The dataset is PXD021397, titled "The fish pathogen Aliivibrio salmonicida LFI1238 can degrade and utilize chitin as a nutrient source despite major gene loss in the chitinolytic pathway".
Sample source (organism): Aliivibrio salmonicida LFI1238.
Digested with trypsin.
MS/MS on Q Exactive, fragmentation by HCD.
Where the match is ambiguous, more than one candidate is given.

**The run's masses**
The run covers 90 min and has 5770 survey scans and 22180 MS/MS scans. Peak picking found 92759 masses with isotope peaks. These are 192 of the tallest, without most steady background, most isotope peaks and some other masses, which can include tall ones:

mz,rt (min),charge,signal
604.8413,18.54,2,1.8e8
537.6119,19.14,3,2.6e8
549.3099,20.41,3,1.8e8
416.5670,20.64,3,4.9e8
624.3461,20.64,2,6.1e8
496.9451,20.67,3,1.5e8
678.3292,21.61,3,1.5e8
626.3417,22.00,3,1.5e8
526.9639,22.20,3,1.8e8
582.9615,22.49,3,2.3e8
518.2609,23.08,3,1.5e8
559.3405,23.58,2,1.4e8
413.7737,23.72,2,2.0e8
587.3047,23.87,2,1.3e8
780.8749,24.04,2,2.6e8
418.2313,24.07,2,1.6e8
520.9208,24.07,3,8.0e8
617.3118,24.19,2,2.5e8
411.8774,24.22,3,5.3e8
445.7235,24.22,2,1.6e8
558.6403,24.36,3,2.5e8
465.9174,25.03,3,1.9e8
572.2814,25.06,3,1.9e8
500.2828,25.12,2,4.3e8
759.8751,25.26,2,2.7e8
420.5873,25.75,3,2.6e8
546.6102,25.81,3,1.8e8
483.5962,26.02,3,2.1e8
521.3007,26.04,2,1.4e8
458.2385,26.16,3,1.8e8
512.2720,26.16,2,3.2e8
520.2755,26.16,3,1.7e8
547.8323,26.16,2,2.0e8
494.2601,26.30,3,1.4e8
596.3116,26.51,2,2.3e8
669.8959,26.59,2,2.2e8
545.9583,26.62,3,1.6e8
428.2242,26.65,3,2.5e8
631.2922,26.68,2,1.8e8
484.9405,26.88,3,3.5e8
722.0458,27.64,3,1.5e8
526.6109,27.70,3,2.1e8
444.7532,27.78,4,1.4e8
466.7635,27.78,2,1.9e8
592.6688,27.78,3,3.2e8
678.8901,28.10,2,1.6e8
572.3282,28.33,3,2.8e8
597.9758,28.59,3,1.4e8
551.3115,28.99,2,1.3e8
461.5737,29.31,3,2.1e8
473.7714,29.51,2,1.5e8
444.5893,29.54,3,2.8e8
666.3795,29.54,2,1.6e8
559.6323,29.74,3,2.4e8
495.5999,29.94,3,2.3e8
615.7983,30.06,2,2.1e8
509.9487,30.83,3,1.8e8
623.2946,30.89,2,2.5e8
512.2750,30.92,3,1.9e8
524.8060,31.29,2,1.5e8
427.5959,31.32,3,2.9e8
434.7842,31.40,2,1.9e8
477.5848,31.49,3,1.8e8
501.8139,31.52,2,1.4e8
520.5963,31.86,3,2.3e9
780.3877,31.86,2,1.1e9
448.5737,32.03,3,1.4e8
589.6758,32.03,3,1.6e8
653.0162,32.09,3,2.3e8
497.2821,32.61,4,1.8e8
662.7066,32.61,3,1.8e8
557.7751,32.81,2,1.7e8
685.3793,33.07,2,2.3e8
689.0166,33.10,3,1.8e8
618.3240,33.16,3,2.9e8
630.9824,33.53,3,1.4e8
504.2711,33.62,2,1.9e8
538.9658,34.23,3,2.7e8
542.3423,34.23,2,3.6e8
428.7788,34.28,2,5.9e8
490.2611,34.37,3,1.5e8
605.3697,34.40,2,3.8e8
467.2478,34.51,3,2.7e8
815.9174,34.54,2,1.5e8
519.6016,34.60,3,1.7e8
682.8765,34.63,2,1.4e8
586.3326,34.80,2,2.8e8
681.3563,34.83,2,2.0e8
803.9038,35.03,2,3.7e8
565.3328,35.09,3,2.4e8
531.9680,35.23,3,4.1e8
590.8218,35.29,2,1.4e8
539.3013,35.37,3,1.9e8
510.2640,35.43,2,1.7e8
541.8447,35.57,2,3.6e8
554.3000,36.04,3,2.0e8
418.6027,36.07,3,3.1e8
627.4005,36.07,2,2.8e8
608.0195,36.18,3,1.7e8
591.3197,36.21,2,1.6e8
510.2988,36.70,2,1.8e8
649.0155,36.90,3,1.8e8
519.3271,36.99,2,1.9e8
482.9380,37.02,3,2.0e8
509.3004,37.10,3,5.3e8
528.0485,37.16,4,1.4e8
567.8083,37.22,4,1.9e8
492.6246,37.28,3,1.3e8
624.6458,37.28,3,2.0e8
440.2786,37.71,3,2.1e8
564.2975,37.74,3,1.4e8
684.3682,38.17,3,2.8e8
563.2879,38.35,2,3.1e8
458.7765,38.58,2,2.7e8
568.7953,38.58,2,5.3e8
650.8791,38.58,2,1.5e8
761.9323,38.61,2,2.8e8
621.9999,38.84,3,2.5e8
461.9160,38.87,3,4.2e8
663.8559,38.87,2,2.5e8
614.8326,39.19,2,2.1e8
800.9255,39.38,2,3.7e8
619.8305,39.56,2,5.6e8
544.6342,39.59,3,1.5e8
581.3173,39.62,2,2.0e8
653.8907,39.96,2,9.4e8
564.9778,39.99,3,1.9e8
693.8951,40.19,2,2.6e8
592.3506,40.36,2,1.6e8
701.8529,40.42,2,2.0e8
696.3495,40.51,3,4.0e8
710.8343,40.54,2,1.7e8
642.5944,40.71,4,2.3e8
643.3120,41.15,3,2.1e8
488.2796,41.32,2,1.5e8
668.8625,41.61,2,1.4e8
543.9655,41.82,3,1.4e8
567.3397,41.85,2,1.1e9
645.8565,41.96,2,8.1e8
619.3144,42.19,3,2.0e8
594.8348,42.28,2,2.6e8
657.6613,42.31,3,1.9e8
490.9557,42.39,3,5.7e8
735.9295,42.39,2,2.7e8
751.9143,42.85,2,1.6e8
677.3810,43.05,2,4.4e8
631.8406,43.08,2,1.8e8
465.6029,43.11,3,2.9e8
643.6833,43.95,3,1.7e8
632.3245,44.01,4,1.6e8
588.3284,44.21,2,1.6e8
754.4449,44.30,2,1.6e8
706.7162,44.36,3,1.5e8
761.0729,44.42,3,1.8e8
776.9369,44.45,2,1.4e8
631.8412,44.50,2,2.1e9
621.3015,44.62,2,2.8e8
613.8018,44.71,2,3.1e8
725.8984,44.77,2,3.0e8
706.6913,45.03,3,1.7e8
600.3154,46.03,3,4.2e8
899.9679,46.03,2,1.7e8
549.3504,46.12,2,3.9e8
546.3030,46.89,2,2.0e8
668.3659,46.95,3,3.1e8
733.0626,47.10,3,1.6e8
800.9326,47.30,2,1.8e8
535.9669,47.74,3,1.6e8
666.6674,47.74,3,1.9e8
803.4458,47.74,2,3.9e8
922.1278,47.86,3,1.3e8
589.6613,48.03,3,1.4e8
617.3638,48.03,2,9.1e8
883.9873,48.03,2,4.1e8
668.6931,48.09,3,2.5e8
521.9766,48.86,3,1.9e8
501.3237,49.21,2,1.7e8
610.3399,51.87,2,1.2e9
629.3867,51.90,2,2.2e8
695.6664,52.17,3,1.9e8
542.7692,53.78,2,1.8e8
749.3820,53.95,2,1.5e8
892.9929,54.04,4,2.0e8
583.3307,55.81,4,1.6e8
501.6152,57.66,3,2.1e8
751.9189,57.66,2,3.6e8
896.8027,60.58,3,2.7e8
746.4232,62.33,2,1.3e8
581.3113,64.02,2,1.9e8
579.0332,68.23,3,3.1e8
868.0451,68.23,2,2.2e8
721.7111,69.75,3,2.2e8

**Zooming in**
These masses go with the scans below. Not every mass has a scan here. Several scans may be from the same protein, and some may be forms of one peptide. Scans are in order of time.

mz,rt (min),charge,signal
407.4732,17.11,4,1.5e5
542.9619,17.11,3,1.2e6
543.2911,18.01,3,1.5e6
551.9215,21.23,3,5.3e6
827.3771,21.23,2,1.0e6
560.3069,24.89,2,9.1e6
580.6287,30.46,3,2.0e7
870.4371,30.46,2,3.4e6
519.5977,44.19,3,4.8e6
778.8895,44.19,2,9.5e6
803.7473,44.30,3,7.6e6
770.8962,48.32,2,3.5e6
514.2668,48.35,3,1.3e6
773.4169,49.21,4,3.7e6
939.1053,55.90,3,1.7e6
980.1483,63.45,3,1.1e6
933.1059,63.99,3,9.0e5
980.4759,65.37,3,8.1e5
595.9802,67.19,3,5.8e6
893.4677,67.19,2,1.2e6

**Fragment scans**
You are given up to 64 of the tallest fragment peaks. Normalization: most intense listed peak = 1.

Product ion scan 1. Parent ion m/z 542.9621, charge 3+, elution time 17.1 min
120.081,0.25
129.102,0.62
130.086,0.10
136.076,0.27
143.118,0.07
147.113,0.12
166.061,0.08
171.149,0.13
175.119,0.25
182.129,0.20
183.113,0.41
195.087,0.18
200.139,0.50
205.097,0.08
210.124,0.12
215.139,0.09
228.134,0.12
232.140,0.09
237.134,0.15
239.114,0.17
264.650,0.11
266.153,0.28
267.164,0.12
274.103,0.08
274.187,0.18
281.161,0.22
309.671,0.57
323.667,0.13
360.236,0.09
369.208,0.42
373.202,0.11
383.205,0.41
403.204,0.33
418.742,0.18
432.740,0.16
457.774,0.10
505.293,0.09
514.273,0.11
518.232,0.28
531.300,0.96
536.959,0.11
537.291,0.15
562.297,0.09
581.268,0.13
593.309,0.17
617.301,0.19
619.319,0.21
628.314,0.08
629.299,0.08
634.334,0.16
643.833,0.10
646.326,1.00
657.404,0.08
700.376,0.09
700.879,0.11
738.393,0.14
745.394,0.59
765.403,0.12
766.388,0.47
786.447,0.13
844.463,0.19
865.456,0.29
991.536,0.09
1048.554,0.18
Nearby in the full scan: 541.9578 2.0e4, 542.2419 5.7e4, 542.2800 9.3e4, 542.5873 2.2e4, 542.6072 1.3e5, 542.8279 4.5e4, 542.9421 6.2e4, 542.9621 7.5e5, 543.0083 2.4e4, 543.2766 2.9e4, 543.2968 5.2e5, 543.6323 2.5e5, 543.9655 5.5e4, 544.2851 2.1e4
Explained peaks:
120.081,immonium F
129.102,y1-H2O
130.086,y1-NH3
147.113,y1
195.087,int HG
200.139,a2
205.097,int GF
210.124,b2-H2O
215.139,int LT
228.134,b2
239.114,int TH
266.153,y5++
281.161,b5-H2O++
309.671,b6-H2O++
323.667,y6++
360.236,y3
373.202,y7++
383.205,b7-H2O++
432.740,b8-H2O++
514.273,y5-NH3
531.300,y5
536.959,parent-H2O+++
537.291,parent-NH3+++
562.297,b5-NH3
593.309,y11++
619.319,b6-NH3
628.314,y6-H2O
629.299,y6-NH3
643.833,y12++
646.326,y6
700.376,y13++
700.879,y13++ isotope
745.394,y7
765.403,b7-H2O
766.388,b7-NH3
844.463,y8
865.456,b8-NH3
991.536,y9
1048.554,y10
ID: QVLTHGFVVDGNGRK (confidence 99%)

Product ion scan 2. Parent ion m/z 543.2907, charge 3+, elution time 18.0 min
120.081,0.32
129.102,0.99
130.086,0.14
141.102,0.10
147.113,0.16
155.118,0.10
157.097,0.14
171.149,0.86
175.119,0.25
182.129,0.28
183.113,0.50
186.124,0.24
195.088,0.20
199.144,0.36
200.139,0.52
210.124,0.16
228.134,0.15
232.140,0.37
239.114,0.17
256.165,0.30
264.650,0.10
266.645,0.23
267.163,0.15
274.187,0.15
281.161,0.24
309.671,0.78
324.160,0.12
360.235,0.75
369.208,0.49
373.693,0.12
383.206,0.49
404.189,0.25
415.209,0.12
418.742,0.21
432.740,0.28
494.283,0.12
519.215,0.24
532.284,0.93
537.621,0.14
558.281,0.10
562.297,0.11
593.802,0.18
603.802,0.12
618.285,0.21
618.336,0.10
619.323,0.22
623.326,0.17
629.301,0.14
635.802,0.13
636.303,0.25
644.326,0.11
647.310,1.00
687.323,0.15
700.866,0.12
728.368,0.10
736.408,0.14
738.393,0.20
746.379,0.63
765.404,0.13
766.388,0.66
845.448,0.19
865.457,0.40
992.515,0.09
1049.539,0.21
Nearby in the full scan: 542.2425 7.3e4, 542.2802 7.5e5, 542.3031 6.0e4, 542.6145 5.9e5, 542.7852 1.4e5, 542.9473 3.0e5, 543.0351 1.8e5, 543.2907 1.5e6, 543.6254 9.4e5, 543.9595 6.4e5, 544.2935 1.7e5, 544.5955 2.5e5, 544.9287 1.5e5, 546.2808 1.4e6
Against scan 1, the neutral mass is about 0.99 Da heavier. Recurring here: that scan's b2, y1 and y3. Moved by the same mass, divided by the ion's charge: scan 1's y5 to 532.284, y5++ to 266.645, y6 to 647.310, y6++ to 324.160, y7 to 746.379.
Explained peaks:
120.081,immonium F
129.102,y1-H2O
130.086,y1-NH3
147.113,y1
171.149,int VV-CO
195.088,int HG
199.144,int VV
200.139,a2
210.124,b2-H2O
228.134,b2
239.114,int TH
266.645,y5++
281.161,b5-H2O++
309.671,b6-H2O++
324.160,y6++
360.235,y3
373.693,y7++
383.206,b7-H2O++
432.740,b8-H2O++
532.284,y5
562.297,b5-NH3
593.802,y11++
618.336,b6-H2O
619.323,b6-NH3
629.301,y6-H2O
644.326,y12++
647.310,y6
700.866,y13++
728.368,y7-H2O
746.379,y7
765.404,b7-H2O
766.388,b7-NH3
845.448,y8
865.457,b8-NH3
992.515,y9
1049.539,y10
ID: QVLTHGFVVDGN(+0.98)GRK (confidence 99%)

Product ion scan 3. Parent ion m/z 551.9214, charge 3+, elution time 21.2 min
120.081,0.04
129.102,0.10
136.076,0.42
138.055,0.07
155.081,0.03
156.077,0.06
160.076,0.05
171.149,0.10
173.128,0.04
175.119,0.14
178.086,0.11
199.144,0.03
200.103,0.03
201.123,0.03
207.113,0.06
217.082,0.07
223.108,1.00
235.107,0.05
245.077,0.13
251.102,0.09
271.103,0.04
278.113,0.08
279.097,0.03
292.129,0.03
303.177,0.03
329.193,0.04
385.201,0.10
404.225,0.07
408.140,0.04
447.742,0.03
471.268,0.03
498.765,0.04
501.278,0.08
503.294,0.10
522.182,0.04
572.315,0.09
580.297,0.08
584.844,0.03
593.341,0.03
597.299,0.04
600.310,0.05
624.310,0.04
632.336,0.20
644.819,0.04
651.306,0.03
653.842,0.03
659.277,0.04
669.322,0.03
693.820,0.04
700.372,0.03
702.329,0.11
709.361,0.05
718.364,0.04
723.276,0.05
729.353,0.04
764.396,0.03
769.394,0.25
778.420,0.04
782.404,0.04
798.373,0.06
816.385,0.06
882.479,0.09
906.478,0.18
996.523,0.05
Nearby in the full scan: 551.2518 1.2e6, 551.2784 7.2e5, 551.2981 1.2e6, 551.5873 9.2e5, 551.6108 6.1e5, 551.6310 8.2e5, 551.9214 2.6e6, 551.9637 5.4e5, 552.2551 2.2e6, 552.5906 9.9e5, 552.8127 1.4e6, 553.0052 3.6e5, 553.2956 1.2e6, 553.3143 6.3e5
Explained peaks:
136.076,immonium Y
173.128,int VT-CO
175.119,y1
201.123,int VT
217.082,int DE-CO
223.108,a2
245.077,int DE
251.102,b2
278.113,int YN
279.097,int YD
303.177,y2
385.201,y6++
404.225,y3
408.140,int YDE
498.765,y8++
503.294,y4
522.182,int DEYN
580.297,y9++
632.336,y5
644.819,y10++
693.820,y11-NH3++
702.329,y11++
769.394,y6
882.479,y7
996.523,y8
ID: SYDEYNLHEVTQR (confidence 99%)

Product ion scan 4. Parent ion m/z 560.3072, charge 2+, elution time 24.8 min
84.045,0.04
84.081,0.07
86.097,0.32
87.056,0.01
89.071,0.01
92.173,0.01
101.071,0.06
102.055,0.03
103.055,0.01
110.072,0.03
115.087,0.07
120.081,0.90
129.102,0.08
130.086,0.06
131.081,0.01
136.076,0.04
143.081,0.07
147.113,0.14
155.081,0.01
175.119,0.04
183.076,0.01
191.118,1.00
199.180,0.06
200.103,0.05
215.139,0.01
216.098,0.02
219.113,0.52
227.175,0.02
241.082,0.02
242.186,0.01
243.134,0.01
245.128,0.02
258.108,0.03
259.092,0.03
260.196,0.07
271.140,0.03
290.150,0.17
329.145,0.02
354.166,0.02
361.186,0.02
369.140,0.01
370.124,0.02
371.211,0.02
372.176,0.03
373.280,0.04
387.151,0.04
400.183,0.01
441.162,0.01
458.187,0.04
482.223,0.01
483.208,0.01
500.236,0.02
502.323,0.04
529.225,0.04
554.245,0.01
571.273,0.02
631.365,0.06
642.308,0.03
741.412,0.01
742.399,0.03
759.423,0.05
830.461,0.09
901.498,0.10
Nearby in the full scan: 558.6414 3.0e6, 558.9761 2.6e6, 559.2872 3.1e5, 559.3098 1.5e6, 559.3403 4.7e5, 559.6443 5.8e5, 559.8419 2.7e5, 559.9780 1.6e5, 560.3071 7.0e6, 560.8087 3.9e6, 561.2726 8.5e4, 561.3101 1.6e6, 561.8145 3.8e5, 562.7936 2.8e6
Explained peaks:
84.045,immonium E-H2O
84.081,immonium K-NH3
86.097,immonium L/I
101.071,immonium Q
102.055,immonium E
115.087,int AA-CO
120.081,immonium F
129.102,y1-H2O
130.086,y1-NH3
143.081,int AA
147.113,y1
191.118,a2
199.180,int II-CO
200.103,int AQ
215.139,int EI-CO
219.113,b2
227.175,int II
241.082,int EE-H2O
242.186,y2-H2O
243.134,int EI
258.108,int QE
259.092,int EE
260.196,y2
271.140,int AAQ
290.150,b3
329.145,int AQE
354.166,int EEI-H2O
361.186,b4
369.140,int QEE-H2O
371.211,y6-H2O++
372.176,int EEI
373.280,y3
387.151,int QEE
400.183,int AAQE
458.187,int AQEE
500.236,int QEEI
502.323,y4
631.365,y5
741.412,y6-H2O
742.399,y6-NH3
759.423,y6
830.461,y7
901.498,y8
ID: AFAAQEEIIK (confidence 99%)

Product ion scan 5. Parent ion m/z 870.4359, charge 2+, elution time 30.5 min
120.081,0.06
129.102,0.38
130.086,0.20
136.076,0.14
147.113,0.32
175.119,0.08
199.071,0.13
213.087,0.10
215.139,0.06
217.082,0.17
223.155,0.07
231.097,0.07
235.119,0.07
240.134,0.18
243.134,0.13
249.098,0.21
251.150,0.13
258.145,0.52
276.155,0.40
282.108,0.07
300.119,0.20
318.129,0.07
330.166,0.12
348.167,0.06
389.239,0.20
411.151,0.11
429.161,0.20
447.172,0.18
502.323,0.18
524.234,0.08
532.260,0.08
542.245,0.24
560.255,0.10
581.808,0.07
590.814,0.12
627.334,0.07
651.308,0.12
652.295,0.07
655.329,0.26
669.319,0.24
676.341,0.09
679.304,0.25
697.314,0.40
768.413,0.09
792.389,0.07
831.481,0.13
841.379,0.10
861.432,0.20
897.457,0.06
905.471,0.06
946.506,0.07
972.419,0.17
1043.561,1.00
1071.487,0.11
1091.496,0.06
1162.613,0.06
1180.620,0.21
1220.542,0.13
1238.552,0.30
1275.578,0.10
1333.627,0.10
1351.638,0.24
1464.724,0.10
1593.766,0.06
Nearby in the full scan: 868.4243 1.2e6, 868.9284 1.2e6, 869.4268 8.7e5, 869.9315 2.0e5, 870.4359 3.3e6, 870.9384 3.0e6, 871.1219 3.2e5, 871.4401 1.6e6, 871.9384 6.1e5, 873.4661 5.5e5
Explained peaks:
129.102,y1-H2O
130.086,y1-NH3
147.113,y1
199.071,int SE-H2O
213.087,b2-H2O
215.139,int EL-CO
217.082,int SE
223.155,int LH-CO
231.097,b2
235.119,int HP
243.134,int EL
251.150,int LH
258.145,y2-H2O
276.155,y2
300.119,b3-H2O
318.129,b3
330.166,int SEL
389.239,y3
429.161,b4-H2O
447.172,b4
502.323,y4
532.260,a5
542.245,b5-H2O
560.255,b5
581.808,y10-H2O++
590.814,y10++
655.329,int PDSLEL
669.319,a6
679.304,b6-H2O
697.314,b6
831.481,y7
861.432,parent-H2O++
946.506,y8
1043.561,y9
1091.496,b10-H2O
1162.613,y10-H2O
1180.620,y10
1220.542,b11-H2O
1238.552,b11
1333.627,b12-H2O
1351.638,b12
1464.724,b13
1593.766,b14
ID: ETSELHPDSLELIEK (confidence 99%)

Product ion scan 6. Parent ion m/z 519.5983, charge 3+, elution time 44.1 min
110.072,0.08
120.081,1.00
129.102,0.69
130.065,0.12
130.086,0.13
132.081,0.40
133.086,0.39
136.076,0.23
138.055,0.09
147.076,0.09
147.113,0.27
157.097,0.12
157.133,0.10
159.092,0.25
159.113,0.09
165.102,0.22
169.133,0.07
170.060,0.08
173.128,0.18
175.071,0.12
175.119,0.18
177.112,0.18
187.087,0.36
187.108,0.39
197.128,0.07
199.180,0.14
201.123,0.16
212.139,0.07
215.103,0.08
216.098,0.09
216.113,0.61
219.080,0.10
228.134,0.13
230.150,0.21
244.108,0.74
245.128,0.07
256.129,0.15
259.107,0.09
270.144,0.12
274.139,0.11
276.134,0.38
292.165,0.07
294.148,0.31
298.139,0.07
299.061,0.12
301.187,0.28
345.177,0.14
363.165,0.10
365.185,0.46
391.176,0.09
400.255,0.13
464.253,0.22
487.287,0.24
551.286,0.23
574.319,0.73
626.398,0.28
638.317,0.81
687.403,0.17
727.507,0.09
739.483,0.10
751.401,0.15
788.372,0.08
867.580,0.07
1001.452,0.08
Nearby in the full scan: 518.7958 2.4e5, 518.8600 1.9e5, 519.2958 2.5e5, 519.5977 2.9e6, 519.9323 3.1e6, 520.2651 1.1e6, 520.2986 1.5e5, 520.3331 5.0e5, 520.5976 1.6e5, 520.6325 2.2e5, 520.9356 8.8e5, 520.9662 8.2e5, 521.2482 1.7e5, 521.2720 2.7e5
Explained peaks:
120.081,immonium F
129.102,y1-H2O
130.086,y1-NH3
147.113,y1
159.092,immonium W
216.113,a2
230.150,y2-CH4SO
244.108,b2
256.129,int SSV-H2O
274.139,int SSV
294.148,y2
301.187,y3-CH4SO
345.177,int SSVA
363.165,int FQS
365.185,y3
391.176,b3
400.255,y4-CH4SO
464.253,y4
487.287,y5-CH4SO
551.286,y5
574.319,y6-CH4SO
638.317,y6
687.403,y7-CH4SO
751.401,y7
788.372,b7-H2O
ID: GWFQSSLISSVAM(+15.99)K (confidence 99%)

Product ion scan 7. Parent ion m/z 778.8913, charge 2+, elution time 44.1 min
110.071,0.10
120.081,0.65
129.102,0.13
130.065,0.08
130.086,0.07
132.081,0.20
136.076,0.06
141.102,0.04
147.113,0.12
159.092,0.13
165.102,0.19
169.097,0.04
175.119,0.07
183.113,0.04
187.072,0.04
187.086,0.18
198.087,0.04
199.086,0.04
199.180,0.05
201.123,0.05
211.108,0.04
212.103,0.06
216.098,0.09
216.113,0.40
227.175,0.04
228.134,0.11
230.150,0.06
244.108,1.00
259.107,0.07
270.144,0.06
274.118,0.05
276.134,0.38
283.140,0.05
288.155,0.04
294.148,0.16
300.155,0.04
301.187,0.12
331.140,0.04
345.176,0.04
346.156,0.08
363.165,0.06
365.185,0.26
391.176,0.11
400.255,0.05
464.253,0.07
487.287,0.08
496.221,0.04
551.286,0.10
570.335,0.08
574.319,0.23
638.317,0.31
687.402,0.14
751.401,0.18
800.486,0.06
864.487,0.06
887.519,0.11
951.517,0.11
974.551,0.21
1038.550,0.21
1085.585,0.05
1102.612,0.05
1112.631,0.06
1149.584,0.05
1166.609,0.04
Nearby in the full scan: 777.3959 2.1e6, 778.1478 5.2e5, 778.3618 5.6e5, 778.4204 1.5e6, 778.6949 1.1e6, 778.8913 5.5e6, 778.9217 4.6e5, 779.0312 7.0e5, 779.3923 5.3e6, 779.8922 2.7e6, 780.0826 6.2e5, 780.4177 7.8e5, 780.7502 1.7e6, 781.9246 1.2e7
The same neutral mass as scan 6, in a different charge state and at about the same time. Shared peaks include that scan's b3, y1, y2, y3, y4, y5, y6 and y7.
Explained peaks:
120.081,immonium F
129.102,y1-H2O
130.086,y1-NH3
147.113,y1
159.092,immonium W
183.113,int SL-H2O
198.087,int QS-H2O
199.180,int LI-CO
201.123,int SL
216.098,int QS
216.113,a2
227.175,int LI
230.150,y2-CH4SO
244.108,b2
270.144,int SSL-H2O
276.134,int FQ
288.155,int SSL
294.148,y2
301.187,y3-CH4SO
345.176,int SSVA
363.165,int FQS
365.185,y3
391.176,b3
400.255,y4-CH4SO
464.253,y4
487.287,y5-CH4SO
551.286,y5
574.319,y6-CH4SO
638.317,y6
687.402,y7-CH4SO
751.401,y7
800.486,y8-CH4SO
864.487,y8
887.519,y9-CH4SO
951.517,y9
974.551,y10-CH4SO
1038.550,y10
1102.612,y11-CH4SO
1149.584,y11-NH3
1166.609,y11
ID: GWFQSSLISSVAM(+15.99)K (confidence 99%)

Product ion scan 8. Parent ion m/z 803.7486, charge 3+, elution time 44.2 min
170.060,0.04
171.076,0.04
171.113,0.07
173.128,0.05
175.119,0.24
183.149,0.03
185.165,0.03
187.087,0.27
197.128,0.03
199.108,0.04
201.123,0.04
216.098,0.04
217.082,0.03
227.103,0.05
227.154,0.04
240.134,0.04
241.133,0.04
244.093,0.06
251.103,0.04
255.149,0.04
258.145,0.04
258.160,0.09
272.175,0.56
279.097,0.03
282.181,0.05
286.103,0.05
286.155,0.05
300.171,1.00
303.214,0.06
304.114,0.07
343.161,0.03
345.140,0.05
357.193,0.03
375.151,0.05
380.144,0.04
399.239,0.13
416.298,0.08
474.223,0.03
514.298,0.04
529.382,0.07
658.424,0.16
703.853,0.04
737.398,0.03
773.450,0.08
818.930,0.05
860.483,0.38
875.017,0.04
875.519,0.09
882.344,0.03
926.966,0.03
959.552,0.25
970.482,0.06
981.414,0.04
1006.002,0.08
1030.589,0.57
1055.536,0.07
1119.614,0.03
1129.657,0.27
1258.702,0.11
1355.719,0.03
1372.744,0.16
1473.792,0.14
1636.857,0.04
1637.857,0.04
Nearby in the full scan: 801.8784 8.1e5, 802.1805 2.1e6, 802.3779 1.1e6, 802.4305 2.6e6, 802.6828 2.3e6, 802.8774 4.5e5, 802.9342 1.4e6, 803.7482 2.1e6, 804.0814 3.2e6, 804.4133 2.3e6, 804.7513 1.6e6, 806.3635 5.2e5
Explained peaks:
171.113,int VA
175.119,y1
216.098,int TN
217.082,int TD
240.134,int VAS-H2O
244.093,int NE
251.103,int DY-CO
258.145,int VAS
258.160,int WV-CO
272.175,a2
279.097,int DY
286.103,int STD-H2O
286.155,int WV
300.171,b2
303.214,y2
304.114,int STD
343.161,int NEV
345.140,int TNE
357.193,int WVA
375.151,int ASTD
380.144,int TDY
399.239,b3
416.298,y3
529.382,y4
658.424,y5
737.398,y13++
773.450,y6
818.930,y14++
860.483,y7
926.966,y16++
959.552,y8
970.482,y17++
1006.002,y18++
1030.589,y9
1055.536,y19++
1129.657,y10
1258.702,y11
1355.719,y12-NH3
1372.744,y12
1473.792,y13
1636.857,y14
1637.857,y14 isotope
ID: LWVASTDYTNEVAVSDEILKR (confidence 99%)

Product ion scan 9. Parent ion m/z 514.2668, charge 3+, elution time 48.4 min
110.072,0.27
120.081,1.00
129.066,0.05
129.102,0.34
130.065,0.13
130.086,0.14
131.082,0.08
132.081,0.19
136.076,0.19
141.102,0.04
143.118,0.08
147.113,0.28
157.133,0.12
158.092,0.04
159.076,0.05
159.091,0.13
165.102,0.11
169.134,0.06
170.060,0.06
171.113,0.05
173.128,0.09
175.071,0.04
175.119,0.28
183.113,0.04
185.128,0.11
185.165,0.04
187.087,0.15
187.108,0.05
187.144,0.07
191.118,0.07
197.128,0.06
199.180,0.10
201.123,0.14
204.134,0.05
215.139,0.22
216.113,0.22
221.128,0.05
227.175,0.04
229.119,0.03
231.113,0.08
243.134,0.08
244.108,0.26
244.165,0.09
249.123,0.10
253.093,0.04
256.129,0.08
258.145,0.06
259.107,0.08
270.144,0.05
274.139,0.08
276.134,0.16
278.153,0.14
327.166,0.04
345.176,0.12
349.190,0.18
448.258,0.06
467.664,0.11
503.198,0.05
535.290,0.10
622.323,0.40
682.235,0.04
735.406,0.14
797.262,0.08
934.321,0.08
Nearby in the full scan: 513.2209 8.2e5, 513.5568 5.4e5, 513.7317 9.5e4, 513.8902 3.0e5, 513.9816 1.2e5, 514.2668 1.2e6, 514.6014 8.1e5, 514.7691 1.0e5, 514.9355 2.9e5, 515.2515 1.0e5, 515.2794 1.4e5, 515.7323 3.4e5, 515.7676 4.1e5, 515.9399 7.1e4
Relative to scan 7, the neutral mass is about 15.99 Da lighter. Recurring here: that scan's b2 and y1. Moved by the same mass: that scan's y2 to 278.153, y3 to 349.190, y4 to 448.258, y5 to 535.290, y6 to 622.323.
Explained peaks:
120.081,immonium F
129.102,y1-H2O
130.086,y1-NH3
147.113,y1
159.091,immonium W
216.113,a2
244.108,b2
256.129,int SSV-H2O
258.145,int SVA
274.139,int SSV
278.153,y2
345.176,int SSVA
349.190,y3
448.258,y4
535.290,y5
622.323,y6
735.406,y7
ID: GWFQSSLISSVAMK (confidence 99%)

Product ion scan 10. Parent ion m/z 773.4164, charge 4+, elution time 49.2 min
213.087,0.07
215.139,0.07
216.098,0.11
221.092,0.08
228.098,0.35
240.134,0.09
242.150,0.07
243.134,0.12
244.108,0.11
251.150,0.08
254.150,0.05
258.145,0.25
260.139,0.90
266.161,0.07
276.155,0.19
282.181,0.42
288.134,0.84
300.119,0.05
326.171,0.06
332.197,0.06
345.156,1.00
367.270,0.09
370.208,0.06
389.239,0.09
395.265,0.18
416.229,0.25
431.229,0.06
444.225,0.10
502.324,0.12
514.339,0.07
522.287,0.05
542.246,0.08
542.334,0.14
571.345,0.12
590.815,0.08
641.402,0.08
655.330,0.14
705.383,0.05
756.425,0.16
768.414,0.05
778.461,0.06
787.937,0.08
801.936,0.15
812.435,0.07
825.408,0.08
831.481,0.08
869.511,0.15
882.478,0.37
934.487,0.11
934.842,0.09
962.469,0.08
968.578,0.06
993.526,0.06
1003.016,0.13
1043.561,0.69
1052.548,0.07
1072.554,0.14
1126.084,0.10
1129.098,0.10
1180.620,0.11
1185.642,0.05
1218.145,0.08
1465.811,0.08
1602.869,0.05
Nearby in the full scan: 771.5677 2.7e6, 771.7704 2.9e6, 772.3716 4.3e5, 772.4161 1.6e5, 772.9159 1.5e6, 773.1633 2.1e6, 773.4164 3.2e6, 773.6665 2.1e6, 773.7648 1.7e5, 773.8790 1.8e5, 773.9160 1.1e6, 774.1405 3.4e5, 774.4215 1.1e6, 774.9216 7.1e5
Explained peaks:
213.087,int PD
215.139,int EL-CO
243.134,int EL
244.108,int WG
251.150,int LH
254.150,int GVP
258.145,y2-H2O
260.139,a2
266.161,int HK
276.155,y2
282.181,int PIA
288.134,b2
300.119,int PDS
332.197,int ALF
345.156,b3
389.239,y3
395.265,int PIAL
416.229,a4
444.225,b4
502.324,y4
522.287,y9++
542.246,int PDSLE
542.334,int PIALF
590.815,y10++
641.402,int PIALFV
655.330,int PDSLEL
768.414,parent-H2O++++
812.435,y21+++
831.481,y7
882.478,y23+++
934.487,y16++
1003.016,y17++
1043.561,y9
1052.548,y18++
1126.084,y19++
1180.620,y10
1218.145,y21++
ID: TWGVPIALFVHKETSELHPDSLELIEK via the M+2 peak (confidence 99%)

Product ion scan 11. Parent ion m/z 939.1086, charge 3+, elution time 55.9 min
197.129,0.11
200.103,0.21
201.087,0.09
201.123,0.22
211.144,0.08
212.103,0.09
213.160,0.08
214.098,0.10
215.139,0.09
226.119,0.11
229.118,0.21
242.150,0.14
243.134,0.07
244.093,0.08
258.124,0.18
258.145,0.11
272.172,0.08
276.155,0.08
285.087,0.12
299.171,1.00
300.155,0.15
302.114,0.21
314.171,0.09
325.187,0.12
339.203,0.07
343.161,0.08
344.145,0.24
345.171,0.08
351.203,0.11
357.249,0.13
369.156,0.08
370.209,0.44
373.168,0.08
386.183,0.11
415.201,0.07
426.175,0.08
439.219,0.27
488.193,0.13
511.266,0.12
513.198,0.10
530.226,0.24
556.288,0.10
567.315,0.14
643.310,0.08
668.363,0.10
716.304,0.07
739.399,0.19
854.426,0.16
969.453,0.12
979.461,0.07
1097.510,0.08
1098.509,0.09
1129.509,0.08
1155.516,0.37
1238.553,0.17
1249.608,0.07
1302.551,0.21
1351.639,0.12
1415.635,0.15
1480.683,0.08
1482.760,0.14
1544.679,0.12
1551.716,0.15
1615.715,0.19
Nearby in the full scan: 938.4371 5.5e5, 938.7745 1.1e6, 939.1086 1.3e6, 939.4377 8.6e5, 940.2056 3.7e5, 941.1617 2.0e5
Explained peaks:
200.103,int QA
201.087,int AE
201.123,int DL-CO
215.139,int EL-CO
229.118,int DL
242.150,int IQ
243.134,int EL
258.124,int AW
258.145,y2-H2O
276.155,y2
299.171,b3
300.155,int DIA
302.114,int WD
314.171,int IAE
344.145,int DLD
345.171,int WW-CO
370.209,b4
373.168,int WW
386.183,int QAW
439.219,y3
488.193,int WWD
530.226,int WDLD
556.288,b5
567.315,y4
668.363,y5
739.399,y6
854.426,y7
969.453,y8
1097.510,y19-CH4SO++
1129.509,y19++
1155.516,y10
1238.553,y11-CH4SO
1302.551,y11
1351.639,y12-CH4SO
1415.635,y12
1480.683,y13-CH4SO
1544.679,y13
1551.716,y14-CH4SO
1615.715,y14
ID: GIQAWWDLDIAELM(+15.99)GEDDATKYEK via the M+2 peak (confidence 99%)

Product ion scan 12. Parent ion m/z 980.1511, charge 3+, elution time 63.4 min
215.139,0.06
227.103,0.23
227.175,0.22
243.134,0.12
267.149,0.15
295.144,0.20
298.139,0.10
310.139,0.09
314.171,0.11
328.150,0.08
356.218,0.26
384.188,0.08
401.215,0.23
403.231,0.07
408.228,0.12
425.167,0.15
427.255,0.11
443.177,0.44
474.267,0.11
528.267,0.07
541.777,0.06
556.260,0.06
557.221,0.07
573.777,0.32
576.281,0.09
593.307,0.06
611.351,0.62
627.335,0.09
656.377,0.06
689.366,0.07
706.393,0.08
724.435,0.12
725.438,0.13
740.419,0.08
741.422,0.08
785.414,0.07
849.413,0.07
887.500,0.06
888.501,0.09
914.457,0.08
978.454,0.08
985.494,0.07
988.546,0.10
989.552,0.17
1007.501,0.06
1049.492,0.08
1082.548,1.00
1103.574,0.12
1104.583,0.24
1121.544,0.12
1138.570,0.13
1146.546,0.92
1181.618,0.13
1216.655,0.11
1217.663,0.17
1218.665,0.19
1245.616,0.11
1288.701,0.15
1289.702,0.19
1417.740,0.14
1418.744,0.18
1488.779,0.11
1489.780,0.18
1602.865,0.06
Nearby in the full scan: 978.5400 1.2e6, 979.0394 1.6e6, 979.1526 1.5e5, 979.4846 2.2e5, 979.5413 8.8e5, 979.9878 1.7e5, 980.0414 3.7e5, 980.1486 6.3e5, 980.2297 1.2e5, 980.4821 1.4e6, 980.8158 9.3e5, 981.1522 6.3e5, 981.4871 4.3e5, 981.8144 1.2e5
Explained peaks:
267.149,a2
295.144,b2
298.139,int PAE
310.139,int PET-H2O
328.150,int PET
403.231,y3
408.228,b3
443.177,int PETD
474.267,y4
541.777,y10-CH4SO++
556.260,int PETDI
573.777,y10++
576.281,b5-NH3
593.307,b5
656.377,y6-CH4SO
689.366,b6-NH3
706.393,b6
785.414,y7-CH4SO
849.413,y7
914.457,y8-CH4SO
978.454,y8
985.494,y9-CH4SO
1007.501,b9-NH3
1049.492,y9
1082.548,y10-CH4SO
1121.544,b10-NH3
1138.570,b10
1146.546,y10
1181.618,y11-CH4SO
1245.616,y11
ID: FFLANLNGFNPETDIVPAEEM(+15.99)VALDR (confidence 90%)

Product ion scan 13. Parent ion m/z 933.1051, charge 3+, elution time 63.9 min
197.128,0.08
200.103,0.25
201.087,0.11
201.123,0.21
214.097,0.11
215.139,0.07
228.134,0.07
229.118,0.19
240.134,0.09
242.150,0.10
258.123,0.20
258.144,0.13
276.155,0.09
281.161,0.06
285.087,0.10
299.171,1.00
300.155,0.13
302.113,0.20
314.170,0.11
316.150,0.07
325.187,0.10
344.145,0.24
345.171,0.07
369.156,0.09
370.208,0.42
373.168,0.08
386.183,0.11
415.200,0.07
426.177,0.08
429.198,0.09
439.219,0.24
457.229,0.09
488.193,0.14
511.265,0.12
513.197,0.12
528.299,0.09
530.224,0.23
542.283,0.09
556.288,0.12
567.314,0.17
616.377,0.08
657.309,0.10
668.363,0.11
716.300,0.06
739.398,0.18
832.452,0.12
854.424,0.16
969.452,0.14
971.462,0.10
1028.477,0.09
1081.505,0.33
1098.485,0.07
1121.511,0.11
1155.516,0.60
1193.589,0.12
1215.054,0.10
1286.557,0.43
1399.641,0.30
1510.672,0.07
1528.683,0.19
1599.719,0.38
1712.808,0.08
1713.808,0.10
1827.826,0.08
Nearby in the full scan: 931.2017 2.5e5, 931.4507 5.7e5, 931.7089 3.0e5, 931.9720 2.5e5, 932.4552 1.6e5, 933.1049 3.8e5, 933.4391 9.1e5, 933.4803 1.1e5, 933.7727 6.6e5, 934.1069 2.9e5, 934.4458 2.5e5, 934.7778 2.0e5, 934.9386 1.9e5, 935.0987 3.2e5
Explained peaks:
200.103,int QA
201.087,int AE
201.123,int DL-CO
229.118,int DL
242.150,int IQ
258.123,int AW
258.144,y2-H2O
276.155,y2
281.161,b3-H2O
299.171,b3
300.155,int DIA
302.113,int WD
314.170,int IAE
344.145,int DLD
345.171,int WW-CO
370.208,b4
373.168,int WW
386.183,int QAW
415.200,int WDL
429.198,int DIAE
439.219,y3
457.229,int DLDI
488.193,int WWD
530.224,int WDLD
556.288,b5
567.314,y4
668.363,y5
739.398,y6
854.424,y7
969.452,y8
1028.477,y18++
1098.485,y9
1121.511,y19++
1155.516,y10
1286.557,y11
1399.641,y12
1510.672,y13-H2O
1528.683,y13
1599.719,y14
1712.808,y15
1713.808,y15 isotope
1827.826,y16
ID: GIQAWWDLDIAELMGEDDATKYEK (confidence 99%)

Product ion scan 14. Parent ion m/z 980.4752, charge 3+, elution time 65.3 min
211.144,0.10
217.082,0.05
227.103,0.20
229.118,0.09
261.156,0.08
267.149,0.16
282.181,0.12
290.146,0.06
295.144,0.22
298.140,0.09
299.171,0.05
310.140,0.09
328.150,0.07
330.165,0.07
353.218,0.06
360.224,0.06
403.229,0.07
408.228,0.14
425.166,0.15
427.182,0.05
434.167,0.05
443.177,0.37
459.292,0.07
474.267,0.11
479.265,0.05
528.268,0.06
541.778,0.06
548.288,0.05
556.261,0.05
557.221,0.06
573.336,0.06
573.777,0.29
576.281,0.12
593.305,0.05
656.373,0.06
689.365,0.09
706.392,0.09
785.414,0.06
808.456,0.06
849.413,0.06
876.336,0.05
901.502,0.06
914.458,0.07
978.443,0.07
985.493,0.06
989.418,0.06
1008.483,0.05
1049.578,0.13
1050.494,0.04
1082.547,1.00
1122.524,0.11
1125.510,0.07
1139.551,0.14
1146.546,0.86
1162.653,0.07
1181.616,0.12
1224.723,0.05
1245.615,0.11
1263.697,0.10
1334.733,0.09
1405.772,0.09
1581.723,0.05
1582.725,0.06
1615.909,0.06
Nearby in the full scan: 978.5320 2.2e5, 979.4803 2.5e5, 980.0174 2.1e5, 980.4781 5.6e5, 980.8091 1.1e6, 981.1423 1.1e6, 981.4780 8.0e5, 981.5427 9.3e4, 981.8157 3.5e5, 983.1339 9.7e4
Against scan 12, the neutral mass is about 0.97 Da heavier. Recurring here: scan 12's b5, b6, y3, y4, y7, y10, y10++ and y11. Shifted by that mass: that scan's b10 to 1139.551.
Explained peaks:
267.149,a2
290.146,y2
295.144,b2
298.140,int PAE
299.171,int LAN
310.140,int PET-H2O
328.150,int PET
330.165,int TDI
403.229,y3
408.228,b3
427.182,int PAEE
434.167,int N(+0.98)GFN
443.177,int PETD
474.267,y4
479.265,b4
541.778,y10-CH4SO++
556.261,int PETDI
573.336,y5
573.777,y10++
576.281,b5-NH3
593.305,b5
656.373,y6-CH4SO
689.365,b6-NH3
706.392,b6
785.414,y7-CH4SO
849.413,y7
914.458,y8-CH4SO
985.493,y9-CH4SO
1008.483,b9-NH3
1082.547,y10-CH4SO
1122.524,b10-NH3
1139.551,b10
1146.546,y10
1181.616,y11-CH4SO
1245.615,y11
1581.723,b14
1582.725,b14 isotope
ID: FFLANLN(+0.98)GFNPETDIVPAEEM(+15.99)VALDR (confidence 90%)

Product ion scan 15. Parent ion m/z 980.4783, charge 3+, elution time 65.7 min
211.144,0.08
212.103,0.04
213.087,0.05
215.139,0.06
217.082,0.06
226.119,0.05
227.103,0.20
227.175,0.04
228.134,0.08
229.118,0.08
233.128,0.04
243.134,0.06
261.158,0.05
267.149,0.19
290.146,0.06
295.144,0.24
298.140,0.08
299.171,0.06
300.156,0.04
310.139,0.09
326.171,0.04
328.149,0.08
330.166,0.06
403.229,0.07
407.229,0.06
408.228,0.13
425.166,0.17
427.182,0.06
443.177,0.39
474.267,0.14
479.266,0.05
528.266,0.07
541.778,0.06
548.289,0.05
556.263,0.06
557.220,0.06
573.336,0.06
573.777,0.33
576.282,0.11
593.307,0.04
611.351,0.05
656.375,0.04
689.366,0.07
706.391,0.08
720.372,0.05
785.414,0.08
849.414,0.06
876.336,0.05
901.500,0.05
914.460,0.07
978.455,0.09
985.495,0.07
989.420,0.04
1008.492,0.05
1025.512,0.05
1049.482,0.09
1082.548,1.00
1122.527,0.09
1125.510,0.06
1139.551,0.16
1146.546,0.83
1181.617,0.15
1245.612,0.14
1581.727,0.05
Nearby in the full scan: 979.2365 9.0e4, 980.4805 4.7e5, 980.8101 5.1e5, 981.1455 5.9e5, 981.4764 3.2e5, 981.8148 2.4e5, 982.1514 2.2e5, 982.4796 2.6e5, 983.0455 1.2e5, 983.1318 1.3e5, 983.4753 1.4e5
The same precursor as scan 14 and at about the same time. Shared peaks include scan 14's y2, y3, y4, y5, y7, y10, y10++ and y11.
Explained peaks:
212.103,int NP
217.082,int TD
227.103,int PE
228.134,int NL
229.118,int LN(+0.98)
261.158,int FL
267.149,a2
290.146,y2
295.144,b2
298.140,int PAE
299.171,int LAN
300.156,int ALD
310.139,int PET-H2O
328.149,int PET
330.166,int TDI
403.229,y3
408.228,b3
427.182,int PAEE
443.177,int PETD
474.267,y4
479.266,b4
541.778,y10-CH4SO++
556.263,int PETDI
573.336,y5
573.777,y10++
576.282,b5-NH3
593.307,b5
656.375,y6-CH4SO
689.366,b6-NH3
706.391,b6
720.372,y6
785.414,y7-CH4SO
849.414,y7
914.460,y8-CH4SO
978.455,y8
985.495,y9-CH4SO
1025.512,b9
1082.548,y10-CH4SO
1122.527,b10-NH3
1139.551,b10
1146.546,y10
1181.617,y11-CH4SO
1245.612,y11
1581.727,b14
ID: FFLANLN(+0.98)GFNPETDIVPAEEM(+15.99)VALDR (confidence 95%)

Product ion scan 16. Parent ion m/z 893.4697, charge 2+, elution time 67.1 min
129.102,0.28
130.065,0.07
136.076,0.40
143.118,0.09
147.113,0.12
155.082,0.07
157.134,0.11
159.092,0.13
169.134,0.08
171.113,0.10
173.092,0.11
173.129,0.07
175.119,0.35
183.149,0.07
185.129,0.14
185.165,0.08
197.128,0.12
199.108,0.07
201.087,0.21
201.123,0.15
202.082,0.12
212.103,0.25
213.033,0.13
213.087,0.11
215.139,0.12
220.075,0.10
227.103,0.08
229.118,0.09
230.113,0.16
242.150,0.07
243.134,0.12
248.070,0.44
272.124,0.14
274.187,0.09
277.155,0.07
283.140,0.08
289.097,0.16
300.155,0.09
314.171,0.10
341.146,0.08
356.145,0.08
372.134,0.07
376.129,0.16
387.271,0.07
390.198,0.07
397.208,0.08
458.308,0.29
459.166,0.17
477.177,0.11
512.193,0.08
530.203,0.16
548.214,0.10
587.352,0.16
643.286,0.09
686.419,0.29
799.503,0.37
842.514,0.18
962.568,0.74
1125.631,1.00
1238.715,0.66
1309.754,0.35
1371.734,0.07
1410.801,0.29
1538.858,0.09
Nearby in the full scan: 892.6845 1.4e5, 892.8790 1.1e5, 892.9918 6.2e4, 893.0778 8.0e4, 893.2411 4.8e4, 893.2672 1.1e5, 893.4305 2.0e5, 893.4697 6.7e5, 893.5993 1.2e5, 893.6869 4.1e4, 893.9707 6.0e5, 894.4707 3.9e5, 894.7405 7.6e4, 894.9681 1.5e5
Explained peaks:
136.076,immonium Y
155.082,int TA-H2O
157.134,int AL-CO
173.092,int TA
175.119,y1
185.129,int AL
201.087,int EA
201.123,int VE-CO
212.103,int QT-H2O
220.075,a2
229.118,int VE
230.113,int QT
248.070,b2
274.187,y2
277.155,int LY
289.097,int C(+57.02)Q
300.155,int VEA
314.171,int EAL
376.129,b3
387.271,y3
458.308,y4
459.166,b4-H2O
477.177,b4
530.203,b5-H2O
548.214,b5
587.352,y5
643.286,b6-H2O
686.419,y6
799.503,y7
962.568,y8
1125.631,y9
1238.715,y10
1309.754,y11
1410.801,y12
1538.858,y13
ID: SC(+57.02)QTALYYIVEALVR (confidence 90%)

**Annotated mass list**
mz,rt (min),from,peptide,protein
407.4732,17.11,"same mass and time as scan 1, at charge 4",QVLTHGFVVDGNGRK,ileS
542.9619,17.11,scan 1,QVLTHGFVVDGNGRK,ileS
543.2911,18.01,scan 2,QVLTHGFVVDGN(+0.98)GRK,ileS
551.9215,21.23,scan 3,SYDEYNLHEVTQR,ileS
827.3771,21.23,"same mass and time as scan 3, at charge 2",SYDEYNLHEVTQR,ileS
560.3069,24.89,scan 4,AFAAQEEIIK,ileS
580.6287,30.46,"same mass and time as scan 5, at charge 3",ETSELHPDSLELIEK,ileS
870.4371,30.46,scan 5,ETSELHPDSLELIEK,ileS
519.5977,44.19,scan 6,GWFQSSLISSVAM(+15.99)K,ileS
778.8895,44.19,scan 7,GWFQSSLISSVAM(+15.99)K,ileS
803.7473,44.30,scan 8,LWVASTDYTNEVAVSDEILKR,ileS
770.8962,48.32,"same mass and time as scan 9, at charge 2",GWFQSSLISSVAMK,ileS
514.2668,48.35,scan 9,GWFQSSLISSVAMK,ileS
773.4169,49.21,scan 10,TWGVPIALFVHKETSELHPDSLELIEK via the M+2 peak,ileS
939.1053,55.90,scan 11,GIQAWWDLDIAELM(+15.99)GEDDATKYEK via the M+2 peak,ileS
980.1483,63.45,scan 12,FFLANLNGFNPETDIVPAEEM(+15.99)VALDR,ileS
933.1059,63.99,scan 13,GIQAWWDLDIAELMGEDDATKYEK,ileS
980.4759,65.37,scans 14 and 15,FFLANLN(+0.98)GFNPETDIVPAEEM(+15.99)VALDR,ileS
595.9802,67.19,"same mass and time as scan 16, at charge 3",SC(+57.02)QTALYYIVEALVR,ileS
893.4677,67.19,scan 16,SC(+57.02)QTALYYIVEALVR,ileS

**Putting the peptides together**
- Scans 1, 2, 3, 4, 5, 6, 7, 8, 9, 10, 11, 12, 13, 14, 15 and 16: 10 peptides of Isoleucine--tRNA ligase (ileS, B6EMY6). These scans cover residues 477-503, 512-535, 583-596, 603-617, 642-662, 676-701, 707-729 and 762-776 of its 952 residues.